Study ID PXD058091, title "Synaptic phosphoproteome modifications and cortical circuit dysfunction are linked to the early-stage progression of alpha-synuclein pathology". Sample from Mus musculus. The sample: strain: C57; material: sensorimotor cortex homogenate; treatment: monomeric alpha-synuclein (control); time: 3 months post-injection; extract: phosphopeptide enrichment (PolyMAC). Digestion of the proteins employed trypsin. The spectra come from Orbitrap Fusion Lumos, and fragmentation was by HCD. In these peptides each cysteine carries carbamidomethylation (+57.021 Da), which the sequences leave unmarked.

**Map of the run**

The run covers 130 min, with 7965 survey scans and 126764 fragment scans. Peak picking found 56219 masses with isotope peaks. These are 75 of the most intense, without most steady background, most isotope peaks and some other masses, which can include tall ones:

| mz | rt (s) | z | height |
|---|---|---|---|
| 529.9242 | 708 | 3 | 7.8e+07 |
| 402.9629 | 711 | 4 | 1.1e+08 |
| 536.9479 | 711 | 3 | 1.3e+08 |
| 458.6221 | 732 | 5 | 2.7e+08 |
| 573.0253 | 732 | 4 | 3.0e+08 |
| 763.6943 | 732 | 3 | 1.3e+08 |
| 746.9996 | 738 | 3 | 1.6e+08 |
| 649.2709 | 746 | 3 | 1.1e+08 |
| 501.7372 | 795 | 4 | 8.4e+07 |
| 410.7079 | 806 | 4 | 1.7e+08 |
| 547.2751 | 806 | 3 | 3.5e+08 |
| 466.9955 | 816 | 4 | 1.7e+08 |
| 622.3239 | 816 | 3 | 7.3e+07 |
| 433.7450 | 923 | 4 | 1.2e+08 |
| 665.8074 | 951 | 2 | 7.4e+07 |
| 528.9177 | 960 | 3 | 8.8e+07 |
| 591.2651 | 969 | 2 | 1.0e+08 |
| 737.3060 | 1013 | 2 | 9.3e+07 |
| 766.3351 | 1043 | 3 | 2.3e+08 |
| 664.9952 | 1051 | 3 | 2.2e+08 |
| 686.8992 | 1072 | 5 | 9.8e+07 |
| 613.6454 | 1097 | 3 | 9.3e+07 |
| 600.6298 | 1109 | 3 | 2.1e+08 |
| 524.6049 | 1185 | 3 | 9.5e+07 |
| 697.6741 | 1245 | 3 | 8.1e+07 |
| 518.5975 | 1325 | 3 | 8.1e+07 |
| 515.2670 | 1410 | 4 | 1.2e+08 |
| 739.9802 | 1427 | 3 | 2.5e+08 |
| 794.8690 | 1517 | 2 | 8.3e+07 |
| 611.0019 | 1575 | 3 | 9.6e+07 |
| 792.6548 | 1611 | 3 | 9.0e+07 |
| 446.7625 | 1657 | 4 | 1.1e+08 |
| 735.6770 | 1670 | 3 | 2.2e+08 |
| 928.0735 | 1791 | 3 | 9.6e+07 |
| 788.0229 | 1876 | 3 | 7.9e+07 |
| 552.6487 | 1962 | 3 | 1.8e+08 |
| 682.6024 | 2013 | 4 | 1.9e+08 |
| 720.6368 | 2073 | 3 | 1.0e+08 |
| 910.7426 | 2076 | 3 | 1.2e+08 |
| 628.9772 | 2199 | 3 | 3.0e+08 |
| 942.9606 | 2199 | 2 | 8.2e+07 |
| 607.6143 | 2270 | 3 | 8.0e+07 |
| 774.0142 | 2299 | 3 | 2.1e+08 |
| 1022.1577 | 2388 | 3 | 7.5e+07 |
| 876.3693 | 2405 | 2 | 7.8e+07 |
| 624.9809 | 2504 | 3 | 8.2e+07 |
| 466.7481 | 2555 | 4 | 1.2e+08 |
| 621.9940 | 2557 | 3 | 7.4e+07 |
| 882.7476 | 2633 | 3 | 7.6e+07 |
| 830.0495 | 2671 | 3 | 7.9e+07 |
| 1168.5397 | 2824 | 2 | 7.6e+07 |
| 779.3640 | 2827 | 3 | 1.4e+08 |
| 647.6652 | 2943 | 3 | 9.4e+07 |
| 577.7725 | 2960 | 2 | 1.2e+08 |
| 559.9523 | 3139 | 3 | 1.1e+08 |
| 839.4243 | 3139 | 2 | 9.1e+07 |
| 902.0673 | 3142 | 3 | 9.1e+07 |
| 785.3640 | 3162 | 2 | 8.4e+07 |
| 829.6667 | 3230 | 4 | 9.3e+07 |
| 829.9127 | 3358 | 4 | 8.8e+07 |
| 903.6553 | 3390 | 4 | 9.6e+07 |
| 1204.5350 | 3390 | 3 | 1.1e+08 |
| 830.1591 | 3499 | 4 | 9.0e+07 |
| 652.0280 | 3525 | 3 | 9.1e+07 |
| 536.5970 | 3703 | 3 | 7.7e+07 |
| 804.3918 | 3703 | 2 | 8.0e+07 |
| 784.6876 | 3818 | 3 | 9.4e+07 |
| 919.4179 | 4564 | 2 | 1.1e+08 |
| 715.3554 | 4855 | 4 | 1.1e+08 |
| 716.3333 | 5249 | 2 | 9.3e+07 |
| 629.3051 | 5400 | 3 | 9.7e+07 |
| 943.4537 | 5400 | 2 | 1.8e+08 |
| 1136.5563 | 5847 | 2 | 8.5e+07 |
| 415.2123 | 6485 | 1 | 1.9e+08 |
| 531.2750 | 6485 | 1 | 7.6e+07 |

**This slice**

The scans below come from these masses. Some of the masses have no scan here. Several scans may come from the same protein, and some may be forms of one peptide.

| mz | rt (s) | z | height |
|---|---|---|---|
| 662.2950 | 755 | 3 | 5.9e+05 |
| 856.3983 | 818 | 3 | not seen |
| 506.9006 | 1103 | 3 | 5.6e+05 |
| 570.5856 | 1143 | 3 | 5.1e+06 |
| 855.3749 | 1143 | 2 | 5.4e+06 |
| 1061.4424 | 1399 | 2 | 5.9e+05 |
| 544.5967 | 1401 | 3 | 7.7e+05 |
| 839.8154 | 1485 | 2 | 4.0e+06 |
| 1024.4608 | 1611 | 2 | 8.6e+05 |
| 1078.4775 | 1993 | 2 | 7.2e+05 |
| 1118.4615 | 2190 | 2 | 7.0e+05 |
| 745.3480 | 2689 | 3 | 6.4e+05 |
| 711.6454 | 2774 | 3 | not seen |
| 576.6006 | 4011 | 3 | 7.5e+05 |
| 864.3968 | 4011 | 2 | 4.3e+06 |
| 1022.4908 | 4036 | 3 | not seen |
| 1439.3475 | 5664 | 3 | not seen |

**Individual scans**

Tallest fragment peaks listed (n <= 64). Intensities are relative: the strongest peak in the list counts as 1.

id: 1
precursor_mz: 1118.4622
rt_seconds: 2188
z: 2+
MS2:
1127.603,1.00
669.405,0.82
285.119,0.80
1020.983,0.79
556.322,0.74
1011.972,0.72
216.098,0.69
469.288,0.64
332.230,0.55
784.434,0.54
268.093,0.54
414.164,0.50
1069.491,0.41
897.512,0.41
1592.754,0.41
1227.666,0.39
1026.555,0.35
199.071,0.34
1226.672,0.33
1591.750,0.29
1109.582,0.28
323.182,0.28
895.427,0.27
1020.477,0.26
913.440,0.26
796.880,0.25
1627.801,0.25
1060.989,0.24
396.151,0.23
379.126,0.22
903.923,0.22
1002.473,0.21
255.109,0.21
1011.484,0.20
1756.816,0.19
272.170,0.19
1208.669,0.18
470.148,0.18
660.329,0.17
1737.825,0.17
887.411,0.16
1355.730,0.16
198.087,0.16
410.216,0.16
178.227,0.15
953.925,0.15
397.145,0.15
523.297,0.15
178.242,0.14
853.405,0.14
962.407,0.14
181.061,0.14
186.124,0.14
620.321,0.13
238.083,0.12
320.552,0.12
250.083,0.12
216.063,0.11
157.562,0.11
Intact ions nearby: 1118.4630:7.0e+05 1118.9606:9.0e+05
Interpretation: SQS[Phospho]ES[Phospho]SDEVTELDLSHGKK
Confidence in the match: 45%
Not ruled out: SQS[Phospho]ESS[Phospho]DEVTELDLSHGKK (45%); SQSES[Phospho]S[Phospho]DEVTELDLSHGKK (5%)
The site of the modification is ambiguous.
From: C2 domain-containing protein 5 (C2cd5, Q7TPS5)
Assigned peaks for the leading candidate:
332.230,y3
469.288,y4
556.322,y5
669.405,y6
784.434,y7
897.512,y8
1026.555,y9
1127.603,y10
1226.672,y11
1355.730,y12
216.098,b2
1109.582,y10-H2O
1208.669,y11-H2O
198.087,b2-H2O
199.071,b2-NH3
285.119,b3-H3PO4
414.164,b4-H3PO4
186.124,int(GK)
323.182,int(HGK)
410.216,int(SHGK)
1227.666,y11 M+1

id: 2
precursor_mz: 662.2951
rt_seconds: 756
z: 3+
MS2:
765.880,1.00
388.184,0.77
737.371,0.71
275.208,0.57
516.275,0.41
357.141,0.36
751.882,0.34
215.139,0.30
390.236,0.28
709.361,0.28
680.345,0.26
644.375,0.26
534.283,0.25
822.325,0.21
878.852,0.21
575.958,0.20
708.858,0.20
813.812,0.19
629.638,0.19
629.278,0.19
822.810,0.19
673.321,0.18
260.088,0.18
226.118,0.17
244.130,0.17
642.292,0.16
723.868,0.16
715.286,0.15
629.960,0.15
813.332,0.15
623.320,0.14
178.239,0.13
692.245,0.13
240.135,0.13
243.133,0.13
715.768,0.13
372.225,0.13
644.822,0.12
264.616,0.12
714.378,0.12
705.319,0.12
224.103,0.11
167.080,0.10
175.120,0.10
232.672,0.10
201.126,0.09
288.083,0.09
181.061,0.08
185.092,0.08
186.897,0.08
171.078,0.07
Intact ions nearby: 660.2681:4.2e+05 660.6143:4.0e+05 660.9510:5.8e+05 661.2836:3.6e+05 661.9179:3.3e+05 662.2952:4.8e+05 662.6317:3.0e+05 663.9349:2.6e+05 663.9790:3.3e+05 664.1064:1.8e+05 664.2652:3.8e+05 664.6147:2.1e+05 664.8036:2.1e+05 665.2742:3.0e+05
Interpretation: no reliable match

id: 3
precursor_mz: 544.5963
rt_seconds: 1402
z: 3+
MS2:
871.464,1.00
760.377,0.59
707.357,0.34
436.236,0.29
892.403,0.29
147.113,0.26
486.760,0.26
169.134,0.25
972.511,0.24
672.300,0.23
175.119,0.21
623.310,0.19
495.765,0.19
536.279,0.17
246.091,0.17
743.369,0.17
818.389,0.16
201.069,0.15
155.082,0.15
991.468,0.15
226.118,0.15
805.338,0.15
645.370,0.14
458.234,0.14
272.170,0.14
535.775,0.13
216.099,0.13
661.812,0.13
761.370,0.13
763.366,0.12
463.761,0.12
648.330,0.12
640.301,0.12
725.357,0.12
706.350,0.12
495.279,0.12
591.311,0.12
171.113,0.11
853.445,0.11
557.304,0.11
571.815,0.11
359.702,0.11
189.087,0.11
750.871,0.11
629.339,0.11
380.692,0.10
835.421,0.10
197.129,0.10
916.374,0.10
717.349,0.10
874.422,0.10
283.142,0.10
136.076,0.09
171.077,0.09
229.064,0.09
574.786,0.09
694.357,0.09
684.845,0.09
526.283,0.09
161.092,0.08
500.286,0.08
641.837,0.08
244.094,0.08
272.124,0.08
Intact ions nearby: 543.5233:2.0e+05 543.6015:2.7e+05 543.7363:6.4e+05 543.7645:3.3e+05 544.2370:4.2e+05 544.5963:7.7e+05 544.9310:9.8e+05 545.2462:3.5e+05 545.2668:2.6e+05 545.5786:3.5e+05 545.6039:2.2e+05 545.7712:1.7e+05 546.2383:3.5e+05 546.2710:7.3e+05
Interpretation: MNEDGLTPEQRVDK
Confidence in the match: 99%
From: Visinin-like protein 1 (Vsnl1, P62761)
Assigned peaks:
147.113,y1
645.370,y5
871.464,y7
436.236,y7^2+
972.511,y8
486.760,y8^2+
571.815,y10^2+
750.871,y13^2+
246.091,b2
500.286,y4-NH3
684.845,y12-H2O^2+
229.064,b2-NH3
725.357,int(PEQRVD)

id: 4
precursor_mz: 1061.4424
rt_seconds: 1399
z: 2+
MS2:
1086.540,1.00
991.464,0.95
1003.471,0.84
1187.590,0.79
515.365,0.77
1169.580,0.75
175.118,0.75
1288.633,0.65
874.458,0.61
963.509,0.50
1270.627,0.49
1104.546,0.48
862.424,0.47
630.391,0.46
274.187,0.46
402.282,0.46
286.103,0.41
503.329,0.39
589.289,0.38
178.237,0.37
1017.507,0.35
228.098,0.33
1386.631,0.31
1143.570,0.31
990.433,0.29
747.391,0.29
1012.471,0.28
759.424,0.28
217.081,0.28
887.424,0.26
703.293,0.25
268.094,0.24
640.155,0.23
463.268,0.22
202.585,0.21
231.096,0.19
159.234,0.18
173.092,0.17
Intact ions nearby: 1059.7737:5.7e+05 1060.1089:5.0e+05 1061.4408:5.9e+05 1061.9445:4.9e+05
Interpretation: GSTESCNTT[Phospho]TEDEDLKVR
Confidence in the match: 60%
Not ruled out: GSTESCNTTT[Phospho]EDEDLKVR (35%)
The site of the modification is ambiguous.
From: Calcium/calmodulin-dependent protein kinase type II subunit gamma (Camk2g, Q923T9)
Assigned peaks for the leading candidate:
175.118,y1
274.187,y2
402.282,y3
515.365,y4
630.391,y5
874.458,y7
1104.546,y9
1086.540,y9-H2O
1187.590,y10-H3PO4
1288.633,y11-H3PO4
228.098,b3-H2O
217.081,int(ES)
231.096,int(TE)

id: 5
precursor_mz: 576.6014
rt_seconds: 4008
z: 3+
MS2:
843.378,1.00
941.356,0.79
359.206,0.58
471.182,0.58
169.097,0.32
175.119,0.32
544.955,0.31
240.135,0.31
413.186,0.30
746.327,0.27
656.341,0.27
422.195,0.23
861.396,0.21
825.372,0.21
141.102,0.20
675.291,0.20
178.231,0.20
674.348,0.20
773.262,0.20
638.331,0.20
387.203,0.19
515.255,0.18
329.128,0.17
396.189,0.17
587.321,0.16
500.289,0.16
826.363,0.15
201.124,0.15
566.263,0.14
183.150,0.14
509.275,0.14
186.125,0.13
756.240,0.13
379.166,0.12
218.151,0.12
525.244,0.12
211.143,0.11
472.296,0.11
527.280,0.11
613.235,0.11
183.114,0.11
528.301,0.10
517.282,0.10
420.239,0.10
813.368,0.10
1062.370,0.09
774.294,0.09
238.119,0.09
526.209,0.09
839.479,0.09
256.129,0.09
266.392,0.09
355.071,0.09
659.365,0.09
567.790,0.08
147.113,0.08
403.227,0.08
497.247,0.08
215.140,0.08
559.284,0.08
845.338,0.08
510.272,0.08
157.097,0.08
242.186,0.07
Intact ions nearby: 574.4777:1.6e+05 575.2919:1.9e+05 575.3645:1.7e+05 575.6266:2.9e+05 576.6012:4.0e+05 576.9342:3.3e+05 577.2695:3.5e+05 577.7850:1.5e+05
Interpretation: LSSPAAFLPACSS[Phospho]PSR
Confidence in the match: 95%
From: C2 domain-containing protein 5 (C2cd5, Q7TPS5)
Assigned peaks:
175.119,y1
359.206,y3
526.209,y4
613.235,y5
773.262,y6
941.356,y8
471.182,y8^2+
201.124,b2
527.280,b6
674.348,b7
515.255,y5-H3PO4
675.291,y6-H3PO4
756.240,y6-NH3
746.327,y7-H3PO4
843.378,y8-H3PO4
422.195,y8-H3PO4^2+
183.114,b2-H2O
509.275,b6-H2O
656.341,b7-H2O
141.102,int(PA-CO)
169.097,int(PA)
183.150,int(LP-CO)
211.143,int(LP)
238.119,int(SPA-H2O)
240.135,int(PAA)
256.129,int(SPA)
329.128,int(PAC)
387.203,int(PAAF)
500.289,int(PAAFL)

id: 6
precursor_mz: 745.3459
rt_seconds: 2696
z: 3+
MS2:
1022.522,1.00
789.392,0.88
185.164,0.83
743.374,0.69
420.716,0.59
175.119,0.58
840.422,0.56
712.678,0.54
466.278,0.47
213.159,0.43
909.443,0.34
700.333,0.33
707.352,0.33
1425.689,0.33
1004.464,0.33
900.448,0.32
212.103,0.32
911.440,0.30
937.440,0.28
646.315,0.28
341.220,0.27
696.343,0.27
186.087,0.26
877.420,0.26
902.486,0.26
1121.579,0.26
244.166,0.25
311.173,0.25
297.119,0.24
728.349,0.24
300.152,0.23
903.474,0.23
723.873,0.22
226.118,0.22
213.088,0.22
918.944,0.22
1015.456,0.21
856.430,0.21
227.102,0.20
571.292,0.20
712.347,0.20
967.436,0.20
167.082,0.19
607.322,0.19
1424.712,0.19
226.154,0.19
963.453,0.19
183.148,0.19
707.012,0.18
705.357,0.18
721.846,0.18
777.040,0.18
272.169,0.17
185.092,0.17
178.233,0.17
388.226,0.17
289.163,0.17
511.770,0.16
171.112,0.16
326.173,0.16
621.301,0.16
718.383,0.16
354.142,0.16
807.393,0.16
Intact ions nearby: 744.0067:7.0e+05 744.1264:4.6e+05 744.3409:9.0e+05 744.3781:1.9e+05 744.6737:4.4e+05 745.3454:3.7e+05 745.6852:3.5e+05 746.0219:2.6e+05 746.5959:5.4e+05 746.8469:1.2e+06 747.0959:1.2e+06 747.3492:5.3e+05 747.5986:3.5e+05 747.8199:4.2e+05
Interpretation: IVEGQGQSSEVIS[Phospho]PPEEVNR
Confidence in the match: 90%
From: Kinesin-like protein KIF1B (Kif1b, Q60575)
Assigned peaks:
175.119,y1
289.163,y2
388.226,y3
646.315,y5
743.374,y6
840.422,y7
420.716,y7^2+
213.159,b2
1015.456,b10
909.443,y8-H3PO4
1022.522,y9-H3PO4
511.770,y9-H3PO4^2+
1121.579,y10-H3PO4
1424.712,y13-H3PO4
185.164,a2
712.678,precursor-H3PO4^3+

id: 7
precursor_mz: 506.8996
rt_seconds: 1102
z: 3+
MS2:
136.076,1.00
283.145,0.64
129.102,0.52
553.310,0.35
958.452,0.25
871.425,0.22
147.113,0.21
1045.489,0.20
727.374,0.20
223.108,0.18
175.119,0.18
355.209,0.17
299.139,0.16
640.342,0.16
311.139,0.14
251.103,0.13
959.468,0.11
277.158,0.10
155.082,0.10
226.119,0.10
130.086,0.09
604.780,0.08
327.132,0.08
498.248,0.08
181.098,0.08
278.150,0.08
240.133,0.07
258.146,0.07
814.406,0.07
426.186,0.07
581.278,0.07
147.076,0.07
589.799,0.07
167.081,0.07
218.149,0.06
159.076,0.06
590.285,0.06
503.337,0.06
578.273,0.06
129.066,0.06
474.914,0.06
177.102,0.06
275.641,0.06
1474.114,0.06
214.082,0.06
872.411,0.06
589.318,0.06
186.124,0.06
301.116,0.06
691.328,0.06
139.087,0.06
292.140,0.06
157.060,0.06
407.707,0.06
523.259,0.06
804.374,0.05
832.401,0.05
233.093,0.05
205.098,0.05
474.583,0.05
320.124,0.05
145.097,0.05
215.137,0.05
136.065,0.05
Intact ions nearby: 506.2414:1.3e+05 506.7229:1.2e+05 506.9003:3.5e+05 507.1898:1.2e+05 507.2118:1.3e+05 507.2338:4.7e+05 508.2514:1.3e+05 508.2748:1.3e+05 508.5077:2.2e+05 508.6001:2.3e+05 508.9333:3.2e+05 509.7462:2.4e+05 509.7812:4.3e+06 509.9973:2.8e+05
Interpretation: FYYSSGSSSPTHAK
Confidence in the match: 99%
From: Claudin-11 (Cldn11, Q60771)
Assigned peaks:
147.113,y1
218.149,y2
355.209,y3
553.310,y5
277.158,y5^2+
640.342,y6
727.374,y7
814.406,y8
407.707,y8^2+
871.425,y9
958.452,y10
1045.489,y11
604.780,y12^2+
311.139,b2
129.102,y1-H2O
130.086,y1-NH3
283.145,a2
223.108,int(YS-CO)
233.093,int(YS-H2O)
251.103,int(YS)
299.139,int(YY-CO)
327.132,int(YY)
136.076,immonium Y

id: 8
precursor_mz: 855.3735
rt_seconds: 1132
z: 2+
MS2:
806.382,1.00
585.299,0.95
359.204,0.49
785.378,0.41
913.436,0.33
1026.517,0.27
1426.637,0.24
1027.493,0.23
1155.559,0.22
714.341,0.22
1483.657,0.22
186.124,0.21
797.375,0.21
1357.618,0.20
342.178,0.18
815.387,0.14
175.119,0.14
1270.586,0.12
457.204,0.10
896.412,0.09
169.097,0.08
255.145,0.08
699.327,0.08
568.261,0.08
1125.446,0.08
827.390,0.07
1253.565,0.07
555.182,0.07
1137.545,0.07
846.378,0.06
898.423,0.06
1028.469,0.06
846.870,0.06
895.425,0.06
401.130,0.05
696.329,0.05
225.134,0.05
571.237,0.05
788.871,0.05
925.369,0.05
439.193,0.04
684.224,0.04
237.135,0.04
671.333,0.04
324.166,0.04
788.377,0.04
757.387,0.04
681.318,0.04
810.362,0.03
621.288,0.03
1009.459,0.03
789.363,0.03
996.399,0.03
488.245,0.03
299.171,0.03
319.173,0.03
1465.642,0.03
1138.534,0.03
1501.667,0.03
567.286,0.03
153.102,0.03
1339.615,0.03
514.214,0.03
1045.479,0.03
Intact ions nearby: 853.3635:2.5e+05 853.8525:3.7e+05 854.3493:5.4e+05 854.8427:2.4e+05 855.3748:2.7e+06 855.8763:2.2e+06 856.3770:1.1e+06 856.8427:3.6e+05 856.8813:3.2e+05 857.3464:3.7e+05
Interpretation: KGS[Phospho]SDELQAEPEPSR
Confidence in the match: 90%
Not ruled out: KGSS[Phospho]DELQAEPEPSR (5%)
The site of the modification is ambiguous.
From: Discs large MAGUK scaffold protein 1 (Dlg1, D3Z3B8)
Assigned peaks for the leading candidate:
175.119,y1
359.204,y3
488.245,y4
585.299,y5
714.341,y6
785.378,y7
913.436,y8
1026.517,y9
1155.559,y10
1270.586,y11
1357.618,y12
186.124,b2
555.182,b5
684.224,b6
925.369,b8
996.399,b9
1125.446,b10
567.286,y5-H2O
696.329,y6-H2O
895.425,y8-H2O
896.412,y8-NH3
1137.545,y10-H2O
1138.534,y10-NH3
1339.615,y12-H2O
1426.637,y13-H3PO4
1483.657,y14-H3PO4
169.097,b2-NH3
255.145,b3-H3PO4
342.178,b4-H3PO4
457.204,b5-H3PO4
699.327,b7-H3PO4
827.390,b8-H3PO4
898.423,b9-H3PO4
1253.565,b12-H3PO4
806.382,precursor-H3PO4^2+
846.870,precursor-NH3^2+

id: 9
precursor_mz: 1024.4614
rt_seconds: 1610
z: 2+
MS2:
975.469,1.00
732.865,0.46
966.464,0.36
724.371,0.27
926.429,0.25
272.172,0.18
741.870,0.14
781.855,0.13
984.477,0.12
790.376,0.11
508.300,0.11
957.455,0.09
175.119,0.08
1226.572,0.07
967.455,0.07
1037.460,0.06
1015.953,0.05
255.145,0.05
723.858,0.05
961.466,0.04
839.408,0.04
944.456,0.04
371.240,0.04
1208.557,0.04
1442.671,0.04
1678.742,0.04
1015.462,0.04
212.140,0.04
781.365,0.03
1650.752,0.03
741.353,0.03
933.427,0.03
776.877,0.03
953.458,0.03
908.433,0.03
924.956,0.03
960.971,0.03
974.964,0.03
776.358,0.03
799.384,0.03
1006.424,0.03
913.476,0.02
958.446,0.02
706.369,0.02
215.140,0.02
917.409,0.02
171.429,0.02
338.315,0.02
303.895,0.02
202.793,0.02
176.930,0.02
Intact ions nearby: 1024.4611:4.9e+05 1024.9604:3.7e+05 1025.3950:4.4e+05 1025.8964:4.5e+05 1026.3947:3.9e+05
Interpretation: EIQN[Deamidated]GT[Phospho]LRESDSEHVPR
Confidence in the match: 90%
From: Kinectin (Ktn1, Q61595)
Assigned peaks:
175.119,y1
272.172,y2
371.240,y3
508.300,y4
724.371,y6
839.408,y7
926.429,y8
781.855,y13^2+
255.145,y2-NH3
706.369,y6-H2O
908.433,y8-H2O
1037.460,y9-H2O
732.865,y13-H3PO4^2+
790.376,y14-H3PO4^2+
1226.572,b11-H3PO4
1678.742,b15-H3PO4
215.140,a2
975.469,precursor-H3PO4^2+
1015.462,precursor-H2O^2+
1015.953,precursor-NH3^2+

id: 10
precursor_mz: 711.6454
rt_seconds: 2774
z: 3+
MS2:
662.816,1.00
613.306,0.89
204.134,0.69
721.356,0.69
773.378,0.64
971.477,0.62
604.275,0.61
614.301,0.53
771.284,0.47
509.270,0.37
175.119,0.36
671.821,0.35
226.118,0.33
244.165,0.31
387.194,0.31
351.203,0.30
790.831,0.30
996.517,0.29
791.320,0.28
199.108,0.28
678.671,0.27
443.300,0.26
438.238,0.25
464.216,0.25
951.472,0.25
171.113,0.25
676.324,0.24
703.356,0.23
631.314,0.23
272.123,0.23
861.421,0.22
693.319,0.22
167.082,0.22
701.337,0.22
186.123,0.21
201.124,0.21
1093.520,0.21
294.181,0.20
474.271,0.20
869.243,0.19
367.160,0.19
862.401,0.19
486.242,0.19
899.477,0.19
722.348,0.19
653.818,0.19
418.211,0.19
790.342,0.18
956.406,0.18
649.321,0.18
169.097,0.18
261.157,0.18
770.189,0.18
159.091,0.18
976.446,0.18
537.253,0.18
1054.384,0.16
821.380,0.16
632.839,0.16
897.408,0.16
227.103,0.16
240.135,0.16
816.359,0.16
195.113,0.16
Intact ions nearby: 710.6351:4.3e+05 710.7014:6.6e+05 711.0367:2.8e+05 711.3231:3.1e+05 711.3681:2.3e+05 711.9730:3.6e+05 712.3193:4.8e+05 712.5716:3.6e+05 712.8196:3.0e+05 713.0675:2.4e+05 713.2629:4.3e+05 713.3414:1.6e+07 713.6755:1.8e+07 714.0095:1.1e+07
Interpretation: AADS[Phospho]DDDVPPVPTPSDGGVNK
Confidence in the match: 90%
From: Target of EGR1 protein 1 (Toe1, Q9D2E2)
Assigned peaks:
261.157,y2
474.271,y5
676.324,y7
773.378,y8
387.194,y8^2+
971.477,y10
486.242,y10^2+
632.839,y13^2+
770.189,b7
869.243,b8
771.284,b8-H3PO4

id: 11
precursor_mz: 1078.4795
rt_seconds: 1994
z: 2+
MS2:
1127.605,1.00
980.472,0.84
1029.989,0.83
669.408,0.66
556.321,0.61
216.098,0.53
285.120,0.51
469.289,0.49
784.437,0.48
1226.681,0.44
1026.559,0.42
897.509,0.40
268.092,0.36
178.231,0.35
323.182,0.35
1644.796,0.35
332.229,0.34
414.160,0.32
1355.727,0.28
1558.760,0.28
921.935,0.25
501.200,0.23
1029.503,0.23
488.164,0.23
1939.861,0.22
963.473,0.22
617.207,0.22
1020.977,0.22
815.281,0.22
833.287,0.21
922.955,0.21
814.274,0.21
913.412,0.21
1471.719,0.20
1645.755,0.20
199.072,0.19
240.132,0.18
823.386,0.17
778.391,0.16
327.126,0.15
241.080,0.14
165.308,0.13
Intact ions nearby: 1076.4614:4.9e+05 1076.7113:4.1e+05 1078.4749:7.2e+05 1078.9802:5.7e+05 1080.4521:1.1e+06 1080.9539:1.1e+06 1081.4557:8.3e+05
Interpretation: SQS[Phospho]ESSDEVTELDLSHGKK
Confidence in the match: 80%
Not ruled out: SQSES[Phospho]SDEVTELDLSHGKK (10%)
The site of the modification is ambiguous.
From: C2 domain-containing protein 5 (C2cd5, Q7TPS5)
Assigned peaks for the leading candidate:
332.229,y3
469.289,y4
556.321,y5
669.408,y6
784.437,y7
897.509,y8
1026.559,y9
1127.605,y10
1226.681,y11
1355.727,y12
1644.796,y15
216.098,b2
921.935,y17-H3PO4^2+
199.072,b2-NH3
285.120,b3-H3PO4
414.160,b4-H3PO4
501.200,b5-H3PO4
1029.503,precursor-H3PO4^2+
323.182,int(HGK)

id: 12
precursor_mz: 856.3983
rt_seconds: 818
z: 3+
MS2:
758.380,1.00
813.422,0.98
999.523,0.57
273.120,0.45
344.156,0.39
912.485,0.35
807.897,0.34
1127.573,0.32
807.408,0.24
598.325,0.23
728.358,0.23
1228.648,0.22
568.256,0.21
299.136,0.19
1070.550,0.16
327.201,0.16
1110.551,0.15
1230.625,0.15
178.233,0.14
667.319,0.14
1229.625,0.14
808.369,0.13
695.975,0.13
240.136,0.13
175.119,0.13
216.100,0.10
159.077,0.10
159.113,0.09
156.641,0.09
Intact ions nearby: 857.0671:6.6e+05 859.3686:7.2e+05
Interpretation: ASNAST[Phospho]PTKGNTETGASVSQTNHVK
Confidence in the match: 45%
Not ruled out: ASNASTPT[Phospho]KGNTETGASVSQTNHVK (20%); ASNASTPTKGNT[Phospho]ETGASVSQTNHVK (10%); ASNAS[Phospho]TPTKGNTETGASVSQTNHVK (5%); other (20%)
The site of the modification is ambiguous.
From: Cyclin-dependent kinase 13 (Cdk13, Q69ZA1)
Assigned peaks for the leading candidate:
598.325,y5
813.422,y7
912.485,y8
999.523,y9
1070.550,y10
1127.573,y11
1228.648,y12
159.077,b2
273.120,b3
344.156,b4
1110.551,y11-NH3
216.100,int(NT)
327.201,int(PTK)

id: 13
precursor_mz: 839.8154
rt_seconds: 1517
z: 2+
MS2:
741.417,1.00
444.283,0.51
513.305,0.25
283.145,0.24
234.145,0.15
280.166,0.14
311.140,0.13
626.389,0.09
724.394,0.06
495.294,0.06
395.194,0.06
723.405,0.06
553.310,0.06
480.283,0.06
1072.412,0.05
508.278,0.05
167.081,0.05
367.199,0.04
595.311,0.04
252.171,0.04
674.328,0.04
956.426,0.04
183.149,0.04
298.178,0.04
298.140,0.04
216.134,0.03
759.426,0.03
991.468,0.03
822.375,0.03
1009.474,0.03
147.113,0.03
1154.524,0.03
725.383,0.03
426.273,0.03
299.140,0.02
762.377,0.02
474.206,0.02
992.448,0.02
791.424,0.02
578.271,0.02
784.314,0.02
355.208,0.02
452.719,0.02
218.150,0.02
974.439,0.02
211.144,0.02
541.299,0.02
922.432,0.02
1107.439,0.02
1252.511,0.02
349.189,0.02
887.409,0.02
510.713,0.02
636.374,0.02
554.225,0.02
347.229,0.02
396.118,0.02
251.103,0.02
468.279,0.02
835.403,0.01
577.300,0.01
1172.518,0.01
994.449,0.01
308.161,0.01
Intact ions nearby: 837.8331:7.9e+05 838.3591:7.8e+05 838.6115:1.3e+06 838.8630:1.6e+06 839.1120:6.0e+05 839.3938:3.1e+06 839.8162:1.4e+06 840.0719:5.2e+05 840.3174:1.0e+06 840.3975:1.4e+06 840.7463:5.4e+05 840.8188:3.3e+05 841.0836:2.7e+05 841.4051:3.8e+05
Interpretation: FYYSS[Phospho]GSSS[Phospho]PTHAK
Confidence in the match: 30%
Not ruled out: FYYSSGSS[Phospho]S[Phospho]PTHAK (20%); FYYSSGS[Phospho]SS[Phospho]PTHAK (15%); FYYSS[Phospho]GSS[Phospho]SPTHAK (10%); other (25%)
The site of the modification is ambiguous.
From: Claudin-11 (Cldn11, Q60771), if the peptide is right
Assigned peaks for the leading candidate:
147.113,y1
218.150,y2
355.208,y3
553.310,y5
311.140,b2
474.206,b3
510.713,y10-H3PO4^2+
1107.439,y11-H3PO4
554.225,y11-H3PO4^2+
283.145,a2

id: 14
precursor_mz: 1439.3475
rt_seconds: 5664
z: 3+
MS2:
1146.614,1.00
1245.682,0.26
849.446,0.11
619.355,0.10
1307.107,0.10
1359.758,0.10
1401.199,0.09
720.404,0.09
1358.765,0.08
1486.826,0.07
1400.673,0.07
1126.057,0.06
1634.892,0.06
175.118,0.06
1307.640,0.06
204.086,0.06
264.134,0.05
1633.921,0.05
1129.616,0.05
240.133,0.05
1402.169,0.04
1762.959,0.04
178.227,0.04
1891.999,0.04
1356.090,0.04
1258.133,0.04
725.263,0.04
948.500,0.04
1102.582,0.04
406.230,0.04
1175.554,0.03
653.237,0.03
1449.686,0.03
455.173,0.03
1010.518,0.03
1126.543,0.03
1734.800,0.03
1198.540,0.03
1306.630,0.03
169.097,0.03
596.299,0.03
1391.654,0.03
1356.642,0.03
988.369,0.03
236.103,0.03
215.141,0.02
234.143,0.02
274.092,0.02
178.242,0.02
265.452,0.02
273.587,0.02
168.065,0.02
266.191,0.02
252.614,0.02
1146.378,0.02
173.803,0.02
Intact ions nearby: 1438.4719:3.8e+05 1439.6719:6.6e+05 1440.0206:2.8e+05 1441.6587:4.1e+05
Interpretation: SSSMDQKTPEANSRASSPCQEFEQFQIVPTVETPYLAR
Confidence in the match: 90%
From: Kinesin-like protein KIF1B (Kif1b, Q60575)
Assigned peaks:
175.118,y1
619.355,y5
720.404,y6
849.446,y7
1146.614,y10
1245.682,y11
1358.765,y12
1486.826,y13
1359.758,y12 M+1

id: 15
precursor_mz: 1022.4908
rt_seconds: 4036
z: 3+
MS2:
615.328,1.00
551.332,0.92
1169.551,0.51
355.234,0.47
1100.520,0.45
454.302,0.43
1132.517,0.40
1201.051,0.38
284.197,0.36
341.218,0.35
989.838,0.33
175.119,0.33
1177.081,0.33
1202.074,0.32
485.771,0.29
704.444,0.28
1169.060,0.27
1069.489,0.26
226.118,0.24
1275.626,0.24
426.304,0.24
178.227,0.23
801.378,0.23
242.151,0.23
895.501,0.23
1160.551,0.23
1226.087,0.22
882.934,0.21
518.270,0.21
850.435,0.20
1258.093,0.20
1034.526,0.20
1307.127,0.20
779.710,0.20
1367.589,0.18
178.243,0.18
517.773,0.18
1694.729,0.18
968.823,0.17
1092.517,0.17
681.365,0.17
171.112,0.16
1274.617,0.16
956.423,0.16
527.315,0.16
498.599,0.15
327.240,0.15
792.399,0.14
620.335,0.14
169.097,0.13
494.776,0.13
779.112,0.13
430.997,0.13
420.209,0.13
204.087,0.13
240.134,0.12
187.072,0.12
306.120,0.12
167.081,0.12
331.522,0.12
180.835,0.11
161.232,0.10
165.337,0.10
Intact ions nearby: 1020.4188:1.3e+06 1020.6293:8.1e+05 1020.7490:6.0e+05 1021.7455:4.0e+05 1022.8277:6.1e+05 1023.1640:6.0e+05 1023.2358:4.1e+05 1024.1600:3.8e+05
Interpretation: LGIAVIHGEAQDAESDLVDGRHS[Phospho]PPM[Oxidation]VR
Confidence in the match: 85%
Not ruled out: other (15%)
From: Phosphoribosyl pyrophosphate synthase-associated protein 2 (Prpsap2, Q8R574)
Assigned peaks:
175.119,y1
518.270,y4
615.328,y5
1132.517,y9
171.112,b2
284.197,b3
355.234,b4
454.302,b5
704.444,b7
551.332,y5-CH4SO
1034.526,y9-H3PO4
517.773,y9-H3PO4^2+
681.365,y12-H3PO4^2+
1201.051,y22-H3PO4^2+
1307.127,y24-H3PO4^2+
1177.081,b23-H3PO4^2+
327.240,a4
426.304,a5
989.838,precursor-H3PO4^3+
242.151,int(GIA)
341.218,int(GIAV)

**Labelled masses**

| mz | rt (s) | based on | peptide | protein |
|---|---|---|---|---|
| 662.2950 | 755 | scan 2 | unassigned | - |
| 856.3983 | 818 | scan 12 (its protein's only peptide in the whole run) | ASNAST[Phospho]PTKGNTETGASVSQTNHVK (site uncertain) | Cdk13 (rests on one peptide) |
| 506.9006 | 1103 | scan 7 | FYYSSGSSSPTHAK | Cldn11 |
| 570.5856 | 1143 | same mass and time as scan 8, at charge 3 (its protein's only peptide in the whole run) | KGS[Phospho]SDELQAEPEPSR (site uncertain) | Dlg1 (rests on one peptide) |
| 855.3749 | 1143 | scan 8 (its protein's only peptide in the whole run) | KGS[Phospho]SDELQAEPEPSR (site uncertain) | Dlg1 (rests on one peptide) |
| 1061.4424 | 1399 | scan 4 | GSTESCNTT[Phospho]TEDEDLKVR (site uncertain) | Camk2g |
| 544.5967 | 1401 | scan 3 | MNEDGLTPEQRVDK | Vsnl1 |
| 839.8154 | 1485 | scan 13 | FYYSS[Phospho]GSSS[Phospho]PTHAK (only a guess) | Cldn11, if the peptide is right |
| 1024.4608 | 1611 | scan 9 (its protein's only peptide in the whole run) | EIQN[Deamidated]GT[Phospho]LRESDSEHVPR | Ktn1 (rests on one peptide) |
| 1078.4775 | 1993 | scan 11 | SQS[Phospho]ESSDEVTELDLSHGKK (site uncertain) | C2cd5 |
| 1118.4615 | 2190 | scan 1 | SQS[Phospho]ES[Phospho]SDEVTELDLSHGKK (site uncertain) | C2cd5 |
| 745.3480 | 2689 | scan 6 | IVEGQGQSSEVIS[Phospho]PPEEVNR | Kif1b |
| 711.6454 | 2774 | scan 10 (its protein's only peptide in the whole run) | AADS[Phospho]DDDVPPVPTPSDGGVNK | Toe1 (rests on one peptide) |
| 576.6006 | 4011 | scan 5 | LSSPAAFLPACSS[Phospho]PSR | C2cd5 |
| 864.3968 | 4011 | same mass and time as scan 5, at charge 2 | LSSPAAFLPACSS[Phospho]PSR | C2cd5 |
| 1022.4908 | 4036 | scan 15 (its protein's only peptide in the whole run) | LGIAVIHGEAQDAESDLVDGRHS[Phospho]PPM[Oxidation]VR | Prpsap2 (rests on one peptide) |
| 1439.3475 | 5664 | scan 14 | SSSMDQKTPEANSRASSPCQEFEQFQIVPTVETPYLAR | Kif1b |

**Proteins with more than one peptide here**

- Scans 1, 5 and 11: 2 peptides of C2 domain-containing protein 5 (C2cd5, Q7TPS5). These scans cover residues 248-263 and 657-675 of its 1016 residues.
- Scans 6 and 14: 2 peptides of Kinesin-like protein KIF1B (Kif1b, Q60575). These scans cover residues 1063-1082 and 1643-1680 of its 1816 residues.